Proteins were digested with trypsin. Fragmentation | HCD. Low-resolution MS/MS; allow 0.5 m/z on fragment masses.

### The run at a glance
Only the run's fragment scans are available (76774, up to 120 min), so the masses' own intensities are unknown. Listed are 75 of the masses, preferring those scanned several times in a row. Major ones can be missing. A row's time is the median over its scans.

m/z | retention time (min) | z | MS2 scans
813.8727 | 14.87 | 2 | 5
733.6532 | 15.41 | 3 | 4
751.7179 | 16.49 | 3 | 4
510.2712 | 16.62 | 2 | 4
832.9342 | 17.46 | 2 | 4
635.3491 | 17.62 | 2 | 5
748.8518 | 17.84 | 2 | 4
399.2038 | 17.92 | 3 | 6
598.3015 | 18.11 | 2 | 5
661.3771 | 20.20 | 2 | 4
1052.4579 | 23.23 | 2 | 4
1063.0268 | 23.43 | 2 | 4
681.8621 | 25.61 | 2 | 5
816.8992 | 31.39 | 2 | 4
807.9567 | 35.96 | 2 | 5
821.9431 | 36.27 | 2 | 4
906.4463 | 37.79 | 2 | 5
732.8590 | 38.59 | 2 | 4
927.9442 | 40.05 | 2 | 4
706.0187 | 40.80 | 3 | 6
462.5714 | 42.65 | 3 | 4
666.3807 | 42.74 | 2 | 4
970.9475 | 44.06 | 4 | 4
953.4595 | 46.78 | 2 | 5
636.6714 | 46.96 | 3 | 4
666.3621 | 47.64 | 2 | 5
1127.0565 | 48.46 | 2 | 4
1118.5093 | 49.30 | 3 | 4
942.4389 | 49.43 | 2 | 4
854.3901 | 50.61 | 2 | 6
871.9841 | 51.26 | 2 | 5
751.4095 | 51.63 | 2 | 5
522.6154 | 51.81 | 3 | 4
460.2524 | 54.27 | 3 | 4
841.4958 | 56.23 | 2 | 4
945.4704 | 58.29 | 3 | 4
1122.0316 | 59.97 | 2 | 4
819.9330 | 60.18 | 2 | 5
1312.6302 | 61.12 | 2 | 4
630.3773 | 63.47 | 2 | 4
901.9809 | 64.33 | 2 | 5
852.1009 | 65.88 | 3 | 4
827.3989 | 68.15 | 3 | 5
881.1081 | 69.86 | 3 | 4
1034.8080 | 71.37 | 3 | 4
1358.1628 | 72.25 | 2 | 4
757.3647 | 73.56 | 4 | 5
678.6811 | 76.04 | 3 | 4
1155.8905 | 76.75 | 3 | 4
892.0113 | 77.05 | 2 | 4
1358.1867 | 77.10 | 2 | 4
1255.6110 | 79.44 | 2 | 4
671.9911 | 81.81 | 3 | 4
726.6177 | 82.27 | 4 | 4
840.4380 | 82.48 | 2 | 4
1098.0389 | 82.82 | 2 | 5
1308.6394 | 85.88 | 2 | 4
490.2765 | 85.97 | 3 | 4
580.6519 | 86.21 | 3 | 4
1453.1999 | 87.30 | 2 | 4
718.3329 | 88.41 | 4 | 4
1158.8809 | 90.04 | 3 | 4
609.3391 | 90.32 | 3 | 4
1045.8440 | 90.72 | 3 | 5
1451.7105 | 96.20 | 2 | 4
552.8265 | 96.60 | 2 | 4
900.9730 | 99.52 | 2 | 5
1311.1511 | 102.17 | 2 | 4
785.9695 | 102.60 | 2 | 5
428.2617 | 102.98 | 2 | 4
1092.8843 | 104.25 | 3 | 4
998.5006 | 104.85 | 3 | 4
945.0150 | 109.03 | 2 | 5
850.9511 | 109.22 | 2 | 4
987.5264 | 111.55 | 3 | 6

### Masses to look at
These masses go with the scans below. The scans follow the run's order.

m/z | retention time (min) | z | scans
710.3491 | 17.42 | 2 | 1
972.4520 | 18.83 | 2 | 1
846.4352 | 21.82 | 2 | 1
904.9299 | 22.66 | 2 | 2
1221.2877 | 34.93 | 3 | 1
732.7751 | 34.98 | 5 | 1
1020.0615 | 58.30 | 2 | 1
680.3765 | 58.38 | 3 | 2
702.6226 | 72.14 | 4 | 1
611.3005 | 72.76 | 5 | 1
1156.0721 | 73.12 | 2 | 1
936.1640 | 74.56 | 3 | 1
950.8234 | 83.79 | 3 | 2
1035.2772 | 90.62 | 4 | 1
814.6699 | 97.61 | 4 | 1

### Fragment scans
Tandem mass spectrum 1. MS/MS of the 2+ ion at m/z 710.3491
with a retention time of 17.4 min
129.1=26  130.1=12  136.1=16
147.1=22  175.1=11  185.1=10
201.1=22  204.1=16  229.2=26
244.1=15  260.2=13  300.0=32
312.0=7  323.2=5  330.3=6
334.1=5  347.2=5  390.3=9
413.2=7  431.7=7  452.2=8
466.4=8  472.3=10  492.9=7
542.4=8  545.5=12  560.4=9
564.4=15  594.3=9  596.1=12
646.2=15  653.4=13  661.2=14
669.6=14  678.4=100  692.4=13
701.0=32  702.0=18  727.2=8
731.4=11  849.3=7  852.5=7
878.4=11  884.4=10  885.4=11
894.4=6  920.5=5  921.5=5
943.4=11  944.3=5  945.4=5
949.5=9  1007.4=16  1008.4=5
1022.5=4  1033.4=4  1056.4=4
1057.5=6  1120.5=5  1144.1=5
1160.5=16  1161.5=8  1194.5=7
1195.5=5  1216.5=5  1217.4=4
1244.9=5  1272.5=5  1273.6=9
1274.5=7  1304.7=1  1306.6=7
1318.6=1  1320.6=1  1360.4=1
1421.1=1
Match: DLALEM[Oxidation]ANRGEGK (firm, 99%)
Ions assigned:
129.1,y1-H2O
147.1,y1
201.1,a2
204.1,y2
229.2,b2
300.0,b3
390.3,y4
413.2,b4
542.4,b5
701.0,parent-H2O++
731.4,y7
878.4,y8
1007.4,y9
1008.4,y9 M+1
1120.5,y10
1216.5,b11
1217.4,b11 M+1
1273.6,b12
1274.5,b12 M+1
1304.7,y12

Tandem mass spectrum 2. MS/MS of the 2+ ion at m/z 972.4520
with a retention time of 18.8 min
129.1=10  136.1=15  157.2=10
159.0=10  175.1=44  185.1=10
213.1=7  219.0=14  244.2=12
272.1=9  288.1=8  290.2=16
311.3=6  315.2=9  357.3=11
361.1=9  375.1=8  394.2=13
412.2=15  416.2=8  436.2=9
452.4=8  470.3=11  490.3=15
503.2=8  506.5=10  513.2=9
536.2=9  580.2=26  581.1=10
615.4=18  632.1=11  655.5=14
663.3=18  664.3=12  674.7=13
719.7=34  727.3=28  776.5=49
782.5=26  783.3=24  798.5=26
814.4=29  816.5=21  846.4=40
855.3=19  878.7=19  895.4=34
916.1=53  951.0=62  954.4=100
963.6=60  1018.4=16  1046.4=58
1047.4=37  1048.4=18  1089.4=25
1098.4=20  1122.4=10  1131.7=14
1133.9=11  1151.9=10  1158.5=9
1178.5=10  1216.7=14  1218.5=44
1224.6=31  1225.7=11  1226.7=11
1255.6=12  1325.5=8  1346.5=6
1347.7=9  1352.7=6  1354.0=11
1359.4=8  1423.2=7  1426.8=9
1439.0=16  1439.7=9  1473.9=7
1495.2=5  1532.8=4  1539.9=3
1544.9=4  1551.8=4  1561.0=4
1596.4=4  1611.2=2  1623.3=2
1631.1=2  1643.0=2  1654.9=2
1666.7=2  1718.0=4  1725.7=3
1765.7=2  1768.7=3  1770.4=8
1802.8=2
Match: [Gln->pyro-Glu]-QQATWKEKDGAVEAEDR (good, 90%)
Ions assigned:
159.0,immonium W
175.1,y1
272.1,y2-H2O
290.2,y2
394.2,b4-H2O
412.2,b4
536.2,y10-H2O++
580.2,b5-H2O
663.3,b12++
846.4,y8
855.3,b7
963.6,parent-H2O++
1089.4,y10
1098.4,b9
1218.5,y11
1325.5,b12
1346.5,y12
1532.8,y13
1654.9,b15

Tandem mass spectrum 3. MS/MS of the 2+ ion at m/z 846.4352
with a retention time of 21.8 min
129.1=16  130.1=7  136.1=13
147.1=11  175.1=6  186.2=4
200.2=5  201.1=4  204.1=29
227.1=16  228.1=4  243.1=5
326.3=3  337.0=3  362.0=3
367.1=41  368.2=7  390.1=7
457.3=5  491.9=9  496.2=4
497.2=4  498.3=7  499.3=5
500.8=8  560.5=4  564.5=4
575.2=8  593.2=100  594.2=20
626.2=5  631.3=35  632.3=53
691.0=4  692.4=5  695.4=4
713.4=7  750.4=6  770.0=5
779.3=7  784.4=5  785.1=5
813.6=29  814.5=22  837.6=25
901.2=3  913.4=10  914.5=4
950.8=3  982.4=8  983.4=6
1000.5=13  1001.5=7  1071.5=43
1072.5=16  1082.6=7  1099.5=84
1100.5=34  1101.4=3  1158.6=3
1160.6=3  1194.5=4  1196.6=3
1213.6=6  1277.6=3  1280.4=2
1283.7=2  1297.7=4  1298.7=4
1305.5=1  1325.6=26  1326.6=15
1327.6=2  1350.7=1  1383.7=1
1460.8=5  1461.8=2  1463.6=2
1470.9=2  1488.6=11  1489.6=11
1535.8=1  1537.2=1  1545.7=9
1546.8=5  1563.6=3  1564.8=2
Match: RVLEQSAESVPEYGK (firm, 99%)
Ions assigned:
129.1,a1
136.1,immonium Y
147.1,y1
204.1,y2
367.1,y3
368.2,y3 M+1
491.9,b9-H2O++
496.2,y4
498.3,b4
500.8,b9++
575.2,y5-H2O
593.2,y5
594.2,y5 M+1
626.2,b5
692.4,y6
695.4,b6-H2O
713.4,b6
779.3,y7
784.4,b7
837.6,parent-H2O++
913.4,b8
914.5,b8 M+1
982.4,b9-H2O
1000.5,b9
1001.5,b9 M+1
1071.5,a10
1082.6,b10-NH3
1099.5,b10
1100.5,b10 M+1
1194.5,y11
1196.6,b11
1297.7,a12
1305.5,y12-H2O
1325.6,b12
1326.6,b12 M+1
1460.8,a13
1488.6,b13
1489.6,b13 M+1
1535.8,y14
1545.7,b14
1546.8,b14 M+1

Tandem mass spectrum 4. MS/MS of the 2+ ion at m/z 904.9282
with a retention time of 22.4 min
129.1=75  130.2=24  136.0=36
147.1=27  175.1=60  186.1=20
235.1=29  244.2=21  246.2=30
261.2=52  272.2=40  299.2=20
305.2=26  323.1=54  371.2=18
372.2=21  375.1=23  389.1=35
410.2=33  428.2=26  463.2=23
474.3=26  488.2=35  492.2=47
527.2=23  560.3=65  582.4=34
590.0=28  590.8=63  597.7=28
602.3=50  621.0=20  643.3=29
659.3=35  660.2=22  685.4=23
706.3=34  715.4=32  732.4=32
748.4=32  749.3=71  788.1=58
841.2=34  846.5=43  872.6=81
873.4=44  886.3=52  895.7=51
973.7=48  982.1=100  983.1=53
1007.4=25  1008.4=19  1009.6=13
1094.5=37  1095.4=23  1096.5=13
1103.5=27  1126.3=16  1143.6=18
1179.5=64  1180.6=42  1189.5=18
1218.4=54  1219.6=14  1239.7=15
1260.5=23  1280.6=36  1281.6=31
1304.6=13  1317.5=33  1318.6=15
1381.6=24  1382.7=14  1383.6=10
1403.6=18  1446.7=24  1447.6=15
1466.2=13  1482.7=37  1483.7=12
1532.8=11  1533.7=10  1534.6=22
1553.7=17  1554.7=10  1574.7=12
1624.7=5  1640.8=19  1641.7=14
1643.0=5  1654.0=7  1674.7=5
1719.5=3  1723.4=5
Match: SM[Oxidation]KEVDEQMLNVQNK (firm, 99%)
Ions assigned:
129.1,y1-H2O
147.1,y1
235.1,b2
244.2,y2-NH3
261.2,y2
371.2,y3-H2O
372.2,y3-NH3
474.3,b4-H2O
488.2,y4
492.2,b4
602.3,y5
659.3,y11++
706.3,b6
715.4,y6
788.1,y13++
846.5,y7
895.7,parent-H2O++
1094.5,b9
1095.4,b9 M+1
1103.5,y9
1189.5,b10-H2O
1218.4,y10
1219.6,y10 M+1
1304.6,b11-NH3
1317.5,y11
1318.6,y11 M+1
1403.6,b12-NH3
1446.7,y12
1447.6,y12 M+1
1574.7,y13

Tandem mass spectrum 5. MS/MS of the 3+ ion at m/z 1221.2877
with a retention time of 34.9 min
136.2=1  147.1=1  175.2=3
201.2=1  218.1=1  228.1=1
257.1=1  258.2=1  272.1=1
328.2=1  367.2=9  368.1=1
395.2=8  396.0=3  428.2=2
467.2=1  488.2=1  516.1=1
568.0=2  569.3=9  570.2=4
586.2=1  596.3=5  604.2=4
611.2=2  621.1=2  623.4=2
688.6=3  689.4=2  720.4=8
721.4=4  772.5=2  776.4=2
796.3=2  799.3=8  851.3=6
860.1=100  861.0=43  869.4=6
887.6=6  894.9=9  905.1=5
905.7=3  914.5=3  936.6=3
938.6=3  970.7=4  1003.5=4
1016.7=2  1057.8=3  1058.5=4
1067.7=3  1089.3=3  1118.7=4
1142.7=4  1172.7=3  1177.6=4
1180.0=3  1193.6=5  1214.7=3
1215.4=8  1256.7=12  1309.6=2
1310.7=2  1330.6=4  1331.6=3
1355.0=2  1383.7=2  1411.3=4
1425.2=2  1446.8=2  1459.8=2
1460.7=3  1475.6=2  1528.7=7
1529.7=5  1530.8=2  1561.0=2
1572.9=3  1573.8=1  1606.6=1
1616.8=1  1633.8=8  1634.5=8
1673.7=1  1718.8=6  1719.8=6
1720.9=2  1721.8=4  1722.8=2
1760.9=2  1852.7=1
Match: LSGHPEFEAGNVHTDFIPQHHKDLLPSHSTIAK picked at isotope +2 (good, 85%)
Ions assigned:
367.2,a4
395.2,b4
396.0,b4 M+1
905.1,y16++
1089.3,y29+++

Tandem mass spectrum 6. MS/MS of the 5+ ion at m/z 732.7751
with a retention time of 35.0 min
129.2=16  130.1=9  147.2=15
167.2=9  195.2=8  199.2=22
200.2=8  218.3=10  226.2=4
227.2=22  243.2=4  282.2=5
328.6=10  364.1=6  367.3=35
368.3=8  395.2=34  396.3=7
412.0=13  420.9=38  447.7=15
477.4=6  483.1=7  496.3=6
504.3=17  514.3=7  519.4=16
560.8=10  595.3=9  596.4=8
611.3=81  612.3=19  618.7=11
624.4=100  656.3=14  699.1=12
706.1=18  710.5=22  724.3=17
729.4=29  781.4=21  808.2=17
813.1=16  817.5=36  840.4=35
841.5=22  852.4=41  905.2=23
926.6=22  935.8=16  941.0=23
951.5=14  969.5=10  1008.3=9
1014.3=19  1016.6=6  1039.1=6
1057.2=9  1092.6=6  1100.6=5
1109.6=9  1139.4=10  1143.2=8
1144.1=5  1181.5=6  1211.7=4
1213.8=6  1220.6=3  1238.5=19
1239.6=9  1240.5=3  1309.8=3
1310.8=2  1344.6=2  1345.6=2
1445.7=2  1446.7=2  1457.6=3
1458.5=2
Match: LSGHPEFEAGNVHTDFIPQHHKDLLPSHSTIAK (firm, 99%)
Ions assigned:
129.2,y1-H2O
147.2,y1
218.3,y2
328.6,y6++
367.3,a4
395.2,b4
396.3,b4 M+1
420.9,y8++
477.4,y9++
519.4,y5
656.3,y6
729.4,parent-H2O^5
808.2,y21+++
840.4,y8
841.5,y8 M+1
905.2,y16++
926.6,b17++
941.0,b25+++
1039.1,b19++
1057.2,y28+++
1092.6,y19++
1139.4,b11
1143.2,y20++
1181.5,y11
1211.7,y21++
1220.6,b12-H2O
1238.5,b12
1239.6,b12 M+1
1309.8,y12
1310.8,y12 M+1

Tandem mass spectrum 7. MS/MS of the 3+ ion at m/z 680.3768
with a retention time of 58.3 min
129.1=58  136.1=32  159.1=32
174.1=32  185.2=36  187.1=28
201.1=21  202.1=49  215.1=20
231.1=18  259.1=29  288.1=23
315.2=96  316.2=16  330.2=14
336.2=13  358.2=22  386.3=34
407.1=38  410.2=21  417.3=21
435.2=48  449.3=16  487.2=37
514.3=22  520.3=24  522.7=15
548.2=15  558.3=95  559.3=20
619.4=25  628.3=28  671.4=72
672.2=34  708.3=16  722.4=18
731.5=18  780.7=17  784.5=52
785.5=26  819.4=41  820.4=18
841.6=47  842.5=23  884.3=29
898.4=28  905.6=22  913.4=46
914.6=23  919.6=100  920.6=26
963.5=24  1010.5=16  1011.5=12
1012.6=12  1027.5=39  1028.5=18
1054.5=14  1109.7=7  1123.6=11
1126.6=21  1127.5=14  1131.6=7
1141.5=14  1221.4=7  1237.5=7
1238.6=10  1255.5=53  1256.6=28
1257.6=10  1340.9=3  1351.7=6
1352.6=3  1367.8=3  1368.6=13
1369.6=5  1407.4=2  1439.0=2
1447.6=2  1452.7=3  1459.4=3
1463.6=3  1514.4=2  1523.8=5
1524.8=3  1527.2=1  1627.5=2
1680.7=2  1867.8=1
Match: NSGVIRVGDEVEILATAPAK (firm, 99%)
Ions assigned:
129.1,y1-H2O
174.1,a2
201.1,y2-NH3
202.1,b2
231.1,a3
259.1,b3
315.2,y3
336.2,y7++
358.2,b4
386.3,y4
487.2,y5
514.3,b10++
558.3,y6
559.3,y6 M+1
619.4,b12-H2O++
628.3,b12++
671.4,y7
672.2,y7 M+1
708.3,b7-H2O
784.5,y8
785.5,y8 M+1
841.6,y16++
898.4,b9
913.4,y9
914.6,y9 M+1
919.6,y18++
963.5,y19++
1010.5,b10-NH3
1011.5,b10-NH3 M+1
1012.6,y10
1027.5,b10
1028.5,b10 M+1
1109.7,b11-NH3
1123.6,y11-H2O
1126.6,b11
1127.5,b11 M+1
1141.5,y11
1237.5,b12-H2O
1238.6,y12-H2O or b12-NH3
1255.5,b12
1351.7,b13-NH3
1352.6,b13-NH3 M+1
1368.6,b13
1369.6,b13 M+1
1463.6,b14-H2O

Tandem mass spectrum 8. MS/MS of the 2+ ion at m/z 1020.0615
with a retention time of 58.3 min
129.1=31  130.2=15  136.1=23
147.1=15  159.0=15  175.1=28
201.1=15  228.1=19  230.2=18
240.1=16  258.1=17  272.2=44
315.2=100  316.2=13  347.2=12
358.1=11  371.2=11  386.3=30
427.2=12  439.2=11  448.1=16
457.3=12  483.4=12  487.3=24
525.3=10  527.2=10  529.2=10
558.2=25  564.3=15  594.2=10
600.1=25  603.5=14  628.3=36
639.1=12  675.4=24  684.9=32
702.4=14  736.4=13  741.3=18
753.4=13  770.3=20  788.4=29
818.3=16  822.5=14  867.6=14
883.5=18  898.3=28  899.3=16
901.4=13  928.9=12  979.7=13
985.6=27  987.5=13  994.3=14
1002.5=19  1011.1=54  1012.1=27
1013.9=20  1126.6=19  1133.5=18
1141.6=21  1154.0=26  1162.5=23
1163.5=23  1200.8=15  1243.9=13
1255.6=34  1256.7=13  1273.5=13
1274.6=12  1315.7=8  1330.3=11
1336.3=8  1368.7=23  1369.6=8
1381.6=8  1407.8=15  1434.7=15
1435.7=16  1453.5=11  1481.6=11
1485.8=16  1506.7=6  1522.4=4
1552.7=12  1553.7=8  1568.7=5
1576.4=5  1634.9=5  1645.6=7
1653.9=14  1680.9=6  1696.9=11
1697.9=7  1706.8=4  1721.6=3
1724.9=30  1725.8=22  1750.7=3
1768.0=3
Same neutral mass as scan 7, in a different charge state and at about the same time. Shared peaks include scan 7's b12, b12++, b13, y3, y4, y5, y6 and y11.
Match: NSGVIRVGDEVEILATAPAK (firm, 99%)
Ions assigned:
129.1,y1-H2O
147.1,y1
201.1,y2-NH3
315.2,y3
358.1,b4
386.3,y4
487.3,y5
558.2,y6
628.3,b12++
684.9,b13++
1011.1,parent-H2O++
1126.6,b11
1141.6,y11
1255.6,b12
1256.7,y12
1368.7,b13
1369.6,b13 M+1
1481.6,b14
1552.7,b15
1553.7,b15 M+1
1568.7,y15
1653.9,b16
1696.9,a17
1706.8,b17-H2O
1724.9,b17
1725.8,b17 M+1

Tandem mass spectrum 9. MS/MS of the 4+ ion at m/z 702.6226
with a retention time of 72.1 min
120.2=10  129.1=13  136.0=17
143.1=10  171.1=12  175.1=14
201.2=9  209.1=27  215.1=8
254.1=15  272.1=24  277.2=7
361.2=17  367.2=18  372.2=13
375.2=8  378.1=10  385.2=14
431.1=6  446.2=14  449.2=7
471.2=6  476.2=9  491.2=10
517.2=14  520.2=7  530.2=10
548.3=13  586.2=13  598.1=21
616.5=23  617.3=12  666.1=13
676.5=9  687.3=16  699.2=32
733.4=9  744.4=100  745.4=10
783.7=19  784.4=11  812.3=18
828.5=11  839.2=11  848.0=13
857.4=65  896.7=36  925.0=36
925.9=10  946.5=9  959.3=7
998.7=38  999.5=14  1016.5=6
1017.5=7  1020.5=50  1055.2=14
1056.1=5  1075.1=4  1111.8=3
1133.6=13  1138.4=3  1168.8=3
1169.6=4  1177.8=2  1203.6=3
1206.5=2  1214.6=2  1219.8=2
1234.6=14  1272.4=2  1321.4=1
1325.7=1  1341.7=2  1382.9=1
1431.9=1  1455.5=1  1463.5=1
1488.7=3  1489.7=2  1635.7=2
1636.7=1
Match: AHYVDIIFGPQTLHRLPEMIN[Deamidated]SVR (firm, 98%)
Ions assigned:
120.2,immonium F
136.0,immonium Y
175.1,y1
209.1,b2
361.2,y3
372.2,b3
471.2,b4
476.2,y4
530.2,y9++
586.2,b5
598.1,y15+++
666.1,y17+++
699.2,b6
733.4,y12++
784.4,y13++ or a7
848.0,y14++
896.7,y15++
925.0,y16++
946.5,y8
998.7,y17++
1016.5,b9
1055.2,y18++
1111.8,y19++
1169.6,y20++

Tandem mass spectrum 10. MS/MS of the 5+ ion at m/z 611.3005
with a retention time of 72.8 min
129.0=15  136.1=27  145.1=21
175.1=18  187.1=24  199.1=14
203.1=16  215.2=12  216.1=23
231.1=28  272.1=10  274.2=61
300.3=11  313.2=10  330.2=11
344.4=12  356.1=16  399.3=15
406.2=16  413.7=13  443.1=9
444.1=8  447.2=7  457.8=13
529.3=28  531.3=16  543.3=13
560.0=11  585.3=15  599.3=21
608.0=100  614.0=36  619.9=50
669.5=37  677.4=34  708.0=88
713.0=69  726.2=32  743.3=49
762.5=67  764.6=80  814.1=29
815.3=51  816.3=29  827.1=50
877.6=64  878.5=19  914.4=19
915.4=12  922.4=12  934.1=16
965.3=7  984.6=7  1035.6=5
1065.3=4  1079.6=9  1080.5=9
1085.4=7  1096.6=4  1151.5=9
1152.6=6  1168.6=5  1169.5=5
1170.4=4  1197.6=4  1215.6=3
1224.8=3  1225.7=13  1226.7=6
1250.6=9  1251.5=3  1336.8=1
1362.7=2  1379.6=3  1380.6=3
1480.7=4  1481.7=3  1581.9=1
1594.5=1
Match: FAHSN[Deamidated]GQLNDTLTEVADGTLRDLGHDVR (fair, 75%); else FAHSNGQ[Deamidated]LNDTLTEVADGTLRDLGHDVR (speculative, 20%)
Positional isomers that this scan does not fully resolve.
Ions assigned, assuming the first:
175.1,y1
274.2,y2
356.1,b3
406.2,y7++
443.1,b4
543.3,b10++
608.0,parent-H2O^5
619.9,y11++
677.4,y12++
713.0,y13++
726.2,b7-NH3
743.3,b7
762.5,y14++
815.3,b15++
827.1,y15++
877.6,y16++
934.1,y17++
984.6,y18++
1085.4,b10
1168.6,b11-H2O
1169.5,b11-NH3
1170.4,b11-NH3 M+1

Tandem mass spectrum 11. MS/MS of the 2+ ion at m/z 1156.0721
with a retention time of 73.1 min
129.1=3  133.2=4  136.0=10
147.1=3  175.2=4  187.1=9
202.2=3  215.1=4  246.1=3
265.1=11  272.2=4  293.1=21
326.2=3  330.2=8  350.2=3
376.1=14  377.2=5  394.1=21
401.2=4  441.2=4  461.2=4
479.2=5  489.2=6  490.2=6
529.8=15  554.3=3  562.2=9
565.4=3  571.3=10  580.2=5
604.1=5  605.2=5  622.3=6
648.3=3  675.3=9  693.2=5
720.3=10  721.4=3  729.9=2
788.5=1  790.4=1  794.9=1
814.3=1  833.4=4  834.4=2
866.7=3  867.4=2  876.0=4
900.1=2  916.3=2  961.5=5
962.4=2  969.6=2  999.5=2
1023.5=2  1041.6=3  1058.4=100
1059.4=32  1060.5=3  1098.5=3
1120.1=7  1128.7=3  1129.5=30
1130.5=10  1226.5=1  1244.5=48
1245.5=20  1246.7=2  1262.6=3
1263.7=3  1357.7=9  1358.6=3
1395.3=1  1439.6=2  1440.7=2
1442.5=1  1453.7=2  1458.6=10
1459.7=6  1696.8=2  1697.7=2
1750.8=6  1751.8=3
Match: DALMKYETIDAPQIDDLMAR picked at isotope +2 (good, 90%)
Ions assigned:
136.0,immonium Y
175.2,y1
187.1,b2
246.1,y2
272.2,a3
377.2,y3
490.2,y4
565.4,y10++
605.2,y5
675.3,b12++
720.3,y6
721.4,y6 M+1
876.0,y15++
961.5,y8
962.4,y8 M+1
1058.4,y9
1059.4,y9 M+1
1129.5,y10
1130.5,y10 M+1
1226.5,y11-H2O
1244.5,y11
1245.5,y11 M+1
1357.7,y12
1358.6,y12 M+1
1440.7,y13-H2O
1458.6,y13
1750.8,y15
1751.8,y15 M+1

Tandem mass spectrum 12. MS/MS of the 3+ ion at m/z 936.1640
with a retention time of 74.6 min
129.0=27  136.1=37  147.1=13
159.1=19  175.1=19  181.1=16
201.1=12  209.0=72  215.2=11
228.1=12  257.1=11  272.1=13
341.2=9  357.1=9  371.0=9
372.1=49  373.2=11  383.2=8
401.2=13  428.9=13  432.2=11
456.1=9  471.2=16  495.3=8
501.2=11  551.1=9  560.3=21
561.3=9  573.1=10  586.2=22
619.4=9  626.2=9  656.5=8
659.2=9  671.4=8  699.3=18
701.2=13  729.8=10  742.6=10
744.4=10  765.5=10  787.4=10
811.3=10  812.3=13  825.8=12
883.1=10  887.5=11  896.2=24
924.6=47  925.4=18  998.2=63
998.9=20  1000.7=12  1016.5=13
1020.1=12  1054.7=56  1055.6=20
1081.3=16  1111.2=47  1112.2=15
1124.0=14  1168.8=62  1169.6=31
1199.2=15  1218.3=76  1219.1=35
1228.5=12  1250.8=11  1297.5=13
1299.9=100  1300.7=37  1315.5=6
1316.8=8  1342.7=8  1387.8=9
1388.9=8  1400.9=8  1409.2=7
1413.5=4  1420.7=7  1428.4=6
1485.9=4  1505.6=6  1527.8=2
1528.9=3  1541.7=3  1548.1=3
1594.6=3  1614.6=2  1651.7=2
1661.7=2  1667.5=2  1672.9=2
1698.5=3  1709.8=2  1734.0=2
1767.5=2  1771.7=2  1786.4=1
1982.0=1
Relative to scan 9, this peptide measures about 0.99 Da lighter. Shared peaks include that scan's b4, b5, b6, b9, y1, y15++, y16++ and y17++.
Match: AHYVDIIFGPQTLHRLPEMINSVR (good, 90%)
Ions assigned:
136.1,immonium Y
175.1,y1
181.1,y3++ or a2
209.0,b2
257.1,y2-NH3
372.1,b3
373.2,b3 M+1
471.2,b4
586.2,b5
699.3,b6
701.2,y6-H2O
812.3,b7
896.2,y15++
924.6,y16++
998.2,y17++
1016.5,b9
1054.7,y18++
1111.2,y19++
1168.8,y20++
1218.3,y21++
1299.9,y22++
1316.8,b23++
1342.7,b12

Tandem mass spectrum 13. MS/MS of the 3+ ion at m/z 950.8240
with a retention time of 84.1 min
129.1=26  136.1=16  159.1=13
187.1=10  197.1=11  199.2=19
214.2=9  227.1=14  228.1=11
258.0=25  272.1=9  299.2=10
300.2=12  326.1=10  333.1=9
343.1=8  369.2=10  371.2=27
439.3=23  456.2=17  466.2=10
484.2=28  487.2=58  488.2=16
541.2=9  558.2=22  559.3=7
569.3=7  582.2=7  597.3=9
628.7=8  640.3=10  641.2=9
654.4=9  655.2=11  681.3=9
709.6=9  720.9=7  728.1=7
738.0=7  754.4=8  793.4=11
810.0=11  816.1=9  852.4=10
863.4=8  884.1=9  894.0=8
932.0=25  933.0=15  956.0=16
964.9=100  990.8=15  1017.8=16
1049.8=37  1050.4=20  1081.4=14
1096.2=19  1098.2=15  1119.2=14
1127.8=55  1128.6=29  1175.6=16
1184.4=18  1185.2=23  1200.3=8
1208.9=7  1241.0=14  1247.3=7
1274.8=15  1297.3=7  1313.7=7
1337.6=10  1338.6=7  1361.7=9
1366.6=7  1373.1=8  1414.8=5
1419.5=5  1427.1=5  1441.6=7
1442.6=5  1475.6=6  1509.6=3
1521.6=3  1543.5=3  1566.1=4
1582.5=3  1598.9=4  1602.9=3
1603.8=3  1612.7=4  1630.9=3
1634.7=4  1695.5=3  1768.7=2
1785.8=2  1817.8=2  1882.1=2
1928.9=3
Match: AGELLLGVGIPVEQHYGPM[Oxidation]SEVAPGWK (firm, 99%)
Ions assigned:
129.1,b2 or y1-H2O
136.1,immonium Y
159.1,immonium W
258.0,b3
299.2,b6++
333.1,y2
371.2,b4
456.2,a5
466.2,b5-H2O
484.2,b5
487.2,y4
488.2,y4 M+1
541.2,y5-NH3
558.2,y5
569.3,a6
597.3,b6
640.3,y6-NH3
654.4,b7
681.3,y18+++
738.0,y13++
964.9,y17++
1049.8,y19++
1127.8,y21++
1184.4,y22++
1241.0,y23++
1297.3,y24++
1337.6,y12
1338.6,y12 M+1
1361.7,y25++

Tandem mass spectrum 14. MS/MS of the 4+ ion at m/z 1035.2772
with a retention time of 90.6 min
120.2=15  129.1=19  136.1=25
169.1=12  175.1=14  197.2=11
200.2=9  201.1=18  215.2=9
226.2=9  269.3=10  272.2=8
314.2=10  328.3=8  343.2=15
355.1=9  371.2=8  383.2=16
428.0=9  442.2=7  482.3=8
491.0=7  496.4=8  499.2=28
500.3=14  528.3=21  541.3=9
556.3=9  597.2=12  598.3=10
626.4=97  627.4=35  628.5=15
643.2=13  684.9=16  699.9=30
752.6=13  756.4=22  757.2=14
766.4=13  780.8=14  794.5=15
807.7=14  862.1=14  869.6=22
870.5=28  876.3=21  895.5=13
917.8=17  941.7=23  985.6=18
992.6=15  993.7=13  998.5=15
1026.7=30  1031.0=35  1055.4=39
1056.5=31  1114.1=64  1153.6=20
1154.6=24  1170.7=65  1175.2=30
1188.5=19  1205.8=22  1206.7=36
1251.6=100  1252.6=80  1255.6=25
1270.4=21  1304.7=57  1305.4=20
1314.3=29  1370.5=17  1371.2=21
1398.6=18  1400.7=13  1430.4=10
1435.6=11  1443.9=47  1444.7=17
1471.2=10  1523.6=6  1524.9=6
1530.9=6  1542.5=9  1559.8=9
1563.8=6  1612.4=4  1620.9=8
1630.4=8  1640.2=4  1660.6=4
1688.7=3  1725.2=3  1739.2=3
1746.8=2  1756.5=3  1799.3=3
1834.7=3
Match: GLDSNKDQSYFLYTLSHEQIAQ[Deamidated]SLFPVGELEKPQVR (tentative, 45%); else GLDSNKDQSYFLYTLSHEQIAQSLFPVGELEKPQVR picked at isotope +1 (speculative, 30%); else GLDSNKDQSYFLYTLSHEQ[Deamidated]IAQSLFPVGELEKPQVR (speculative, 20%)
Ions assigned, assuming the first:
120.2,immonium F
136.1,immonium Y
175.1,y1
314.2,y5++
355.1,b4-H2O
482.3,y4-NH3
499.2,y4
528.3,y9++
597.2,b6-H2O
626.4,y11++
684.9,b12++
699.9,y12++
756.4,y6
766.4,b13++
869.6,y7
985.6,b17++
998.5,y8
1031.0,parent-H2O++++
1055.4,y9
1056.5,y9 M+1
1114.1,b19++
1153.6,y20++
1154.6,y10
1170.7,b20++
1175.2,y30+++
1251.6,y11
1252.6,y11 M+1
1255.6,b11
1304.7,y23++
1314.3,b23++
1370.5,b24++
1398.6,y12
1443.9,b25++
1542.5,b27++
1756.5,b31++

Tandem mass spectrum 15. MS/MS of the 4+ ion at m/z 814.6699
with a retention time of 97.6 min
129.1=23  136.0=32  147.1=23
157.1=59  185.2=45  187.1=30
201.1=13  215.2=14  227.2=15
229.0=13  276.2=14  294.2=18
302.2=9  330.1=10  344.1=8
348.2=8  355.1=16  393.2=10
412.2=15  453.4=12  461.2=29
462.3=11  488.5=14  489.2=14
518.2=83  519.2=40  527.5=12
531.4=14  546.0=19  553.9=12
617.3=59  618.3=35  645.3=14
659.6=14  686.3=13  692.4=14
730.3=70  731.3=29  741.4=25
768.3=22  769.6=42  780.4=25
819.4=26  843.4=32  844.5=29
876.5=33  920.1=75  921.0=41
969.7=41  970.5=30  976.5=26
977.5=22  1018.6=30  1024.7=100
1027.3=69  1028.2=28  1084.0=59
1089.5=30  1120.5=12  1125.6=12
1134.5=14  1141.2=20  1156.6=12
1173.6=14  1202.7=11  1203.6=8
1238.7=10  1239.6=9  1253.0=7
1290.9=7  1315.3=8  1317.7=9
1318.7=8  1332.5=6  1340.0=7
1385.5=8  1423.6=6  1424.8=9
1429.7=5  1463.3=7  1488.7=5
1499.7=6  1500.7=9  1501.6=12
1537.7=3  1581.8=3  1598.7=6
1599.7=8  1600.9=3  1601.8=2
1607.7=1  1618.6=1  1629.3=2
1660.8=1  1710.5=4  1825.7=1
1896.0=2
Match: AIYTQRNELLDVSDVSETINSIREDVFK picked at isotope +1 (good, 95%)
Ions assigned:
129.1,y1-H2O
136.0,immonium Y
147.1,y1
157.1,a2
185.2,b2
276.2,y2-H2O
294.2,y2
330.1,b3-H2O
348.2,b3
393.2,y3
489.2,b8++
659.6,b11++
769.6,y13++
819.4,y14++ or a7
876.5,y15++
920.1,y16++
969.7,y17++
976.5,b8
1027.3,y18++
1084.0,y19++
1089.5,b9
1202.7,b10
1317.7,b11
1318.7,b11 M+1
1340.0,y23++
1537.7,y13

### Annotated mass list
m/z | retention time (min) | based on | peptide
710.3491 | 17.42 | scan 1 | DLALEM[Oxidation]ANRGEGK
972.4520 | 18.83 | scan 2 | [Gln->pyro-Glu]-QQATWKEKDGAVEAEDR
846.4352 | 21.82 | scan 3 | RVLEQSAESVPEYGK
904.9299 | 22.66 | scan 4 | SM[Oxidation]KEVDEQMLNVQNK
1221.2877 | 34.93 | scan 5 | LSGHPEFEAGNVHTDFIPQHHKDLLPSHSTIAK picked at isotope +2
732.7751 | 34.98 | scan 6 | LSGHPEFEAGNVHTDFIPQHHKDLLPSHSTIAK
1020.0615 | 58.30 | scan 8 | NSGVIRVGDEVEILATAPAK
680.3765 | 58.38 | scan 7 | NSGVIRVGDEVEILATAPAK
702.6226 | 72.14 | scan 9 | AHYVDIIFGPQTLHRLPEMIN[Deamidated]SVR
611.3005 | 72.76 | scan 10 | FAHSN[Deamidated]GQLNDTLTEVADGTLRDLGHDVR (site uncertain)
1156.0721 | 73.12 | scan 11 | DALMKYETIDAPQIDDLMAR picked at isotope +2
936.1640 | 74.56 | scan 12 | AHYVDIIFGPQTLHRLPEMINSVR
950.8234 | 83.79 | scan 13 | AGELLLGVGIPVEQHYGPM[Oxidation]SEVAPGWK
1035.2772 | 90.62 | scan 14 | GLDSNKDQSYFLYTLSHEQIAQ[Deamidated]SLFPVGELEKPQVR (modification uncertain)
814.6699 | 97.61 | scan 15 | AIYTQRNELLDVSDVSETINSIREDVFK picked at isotope +1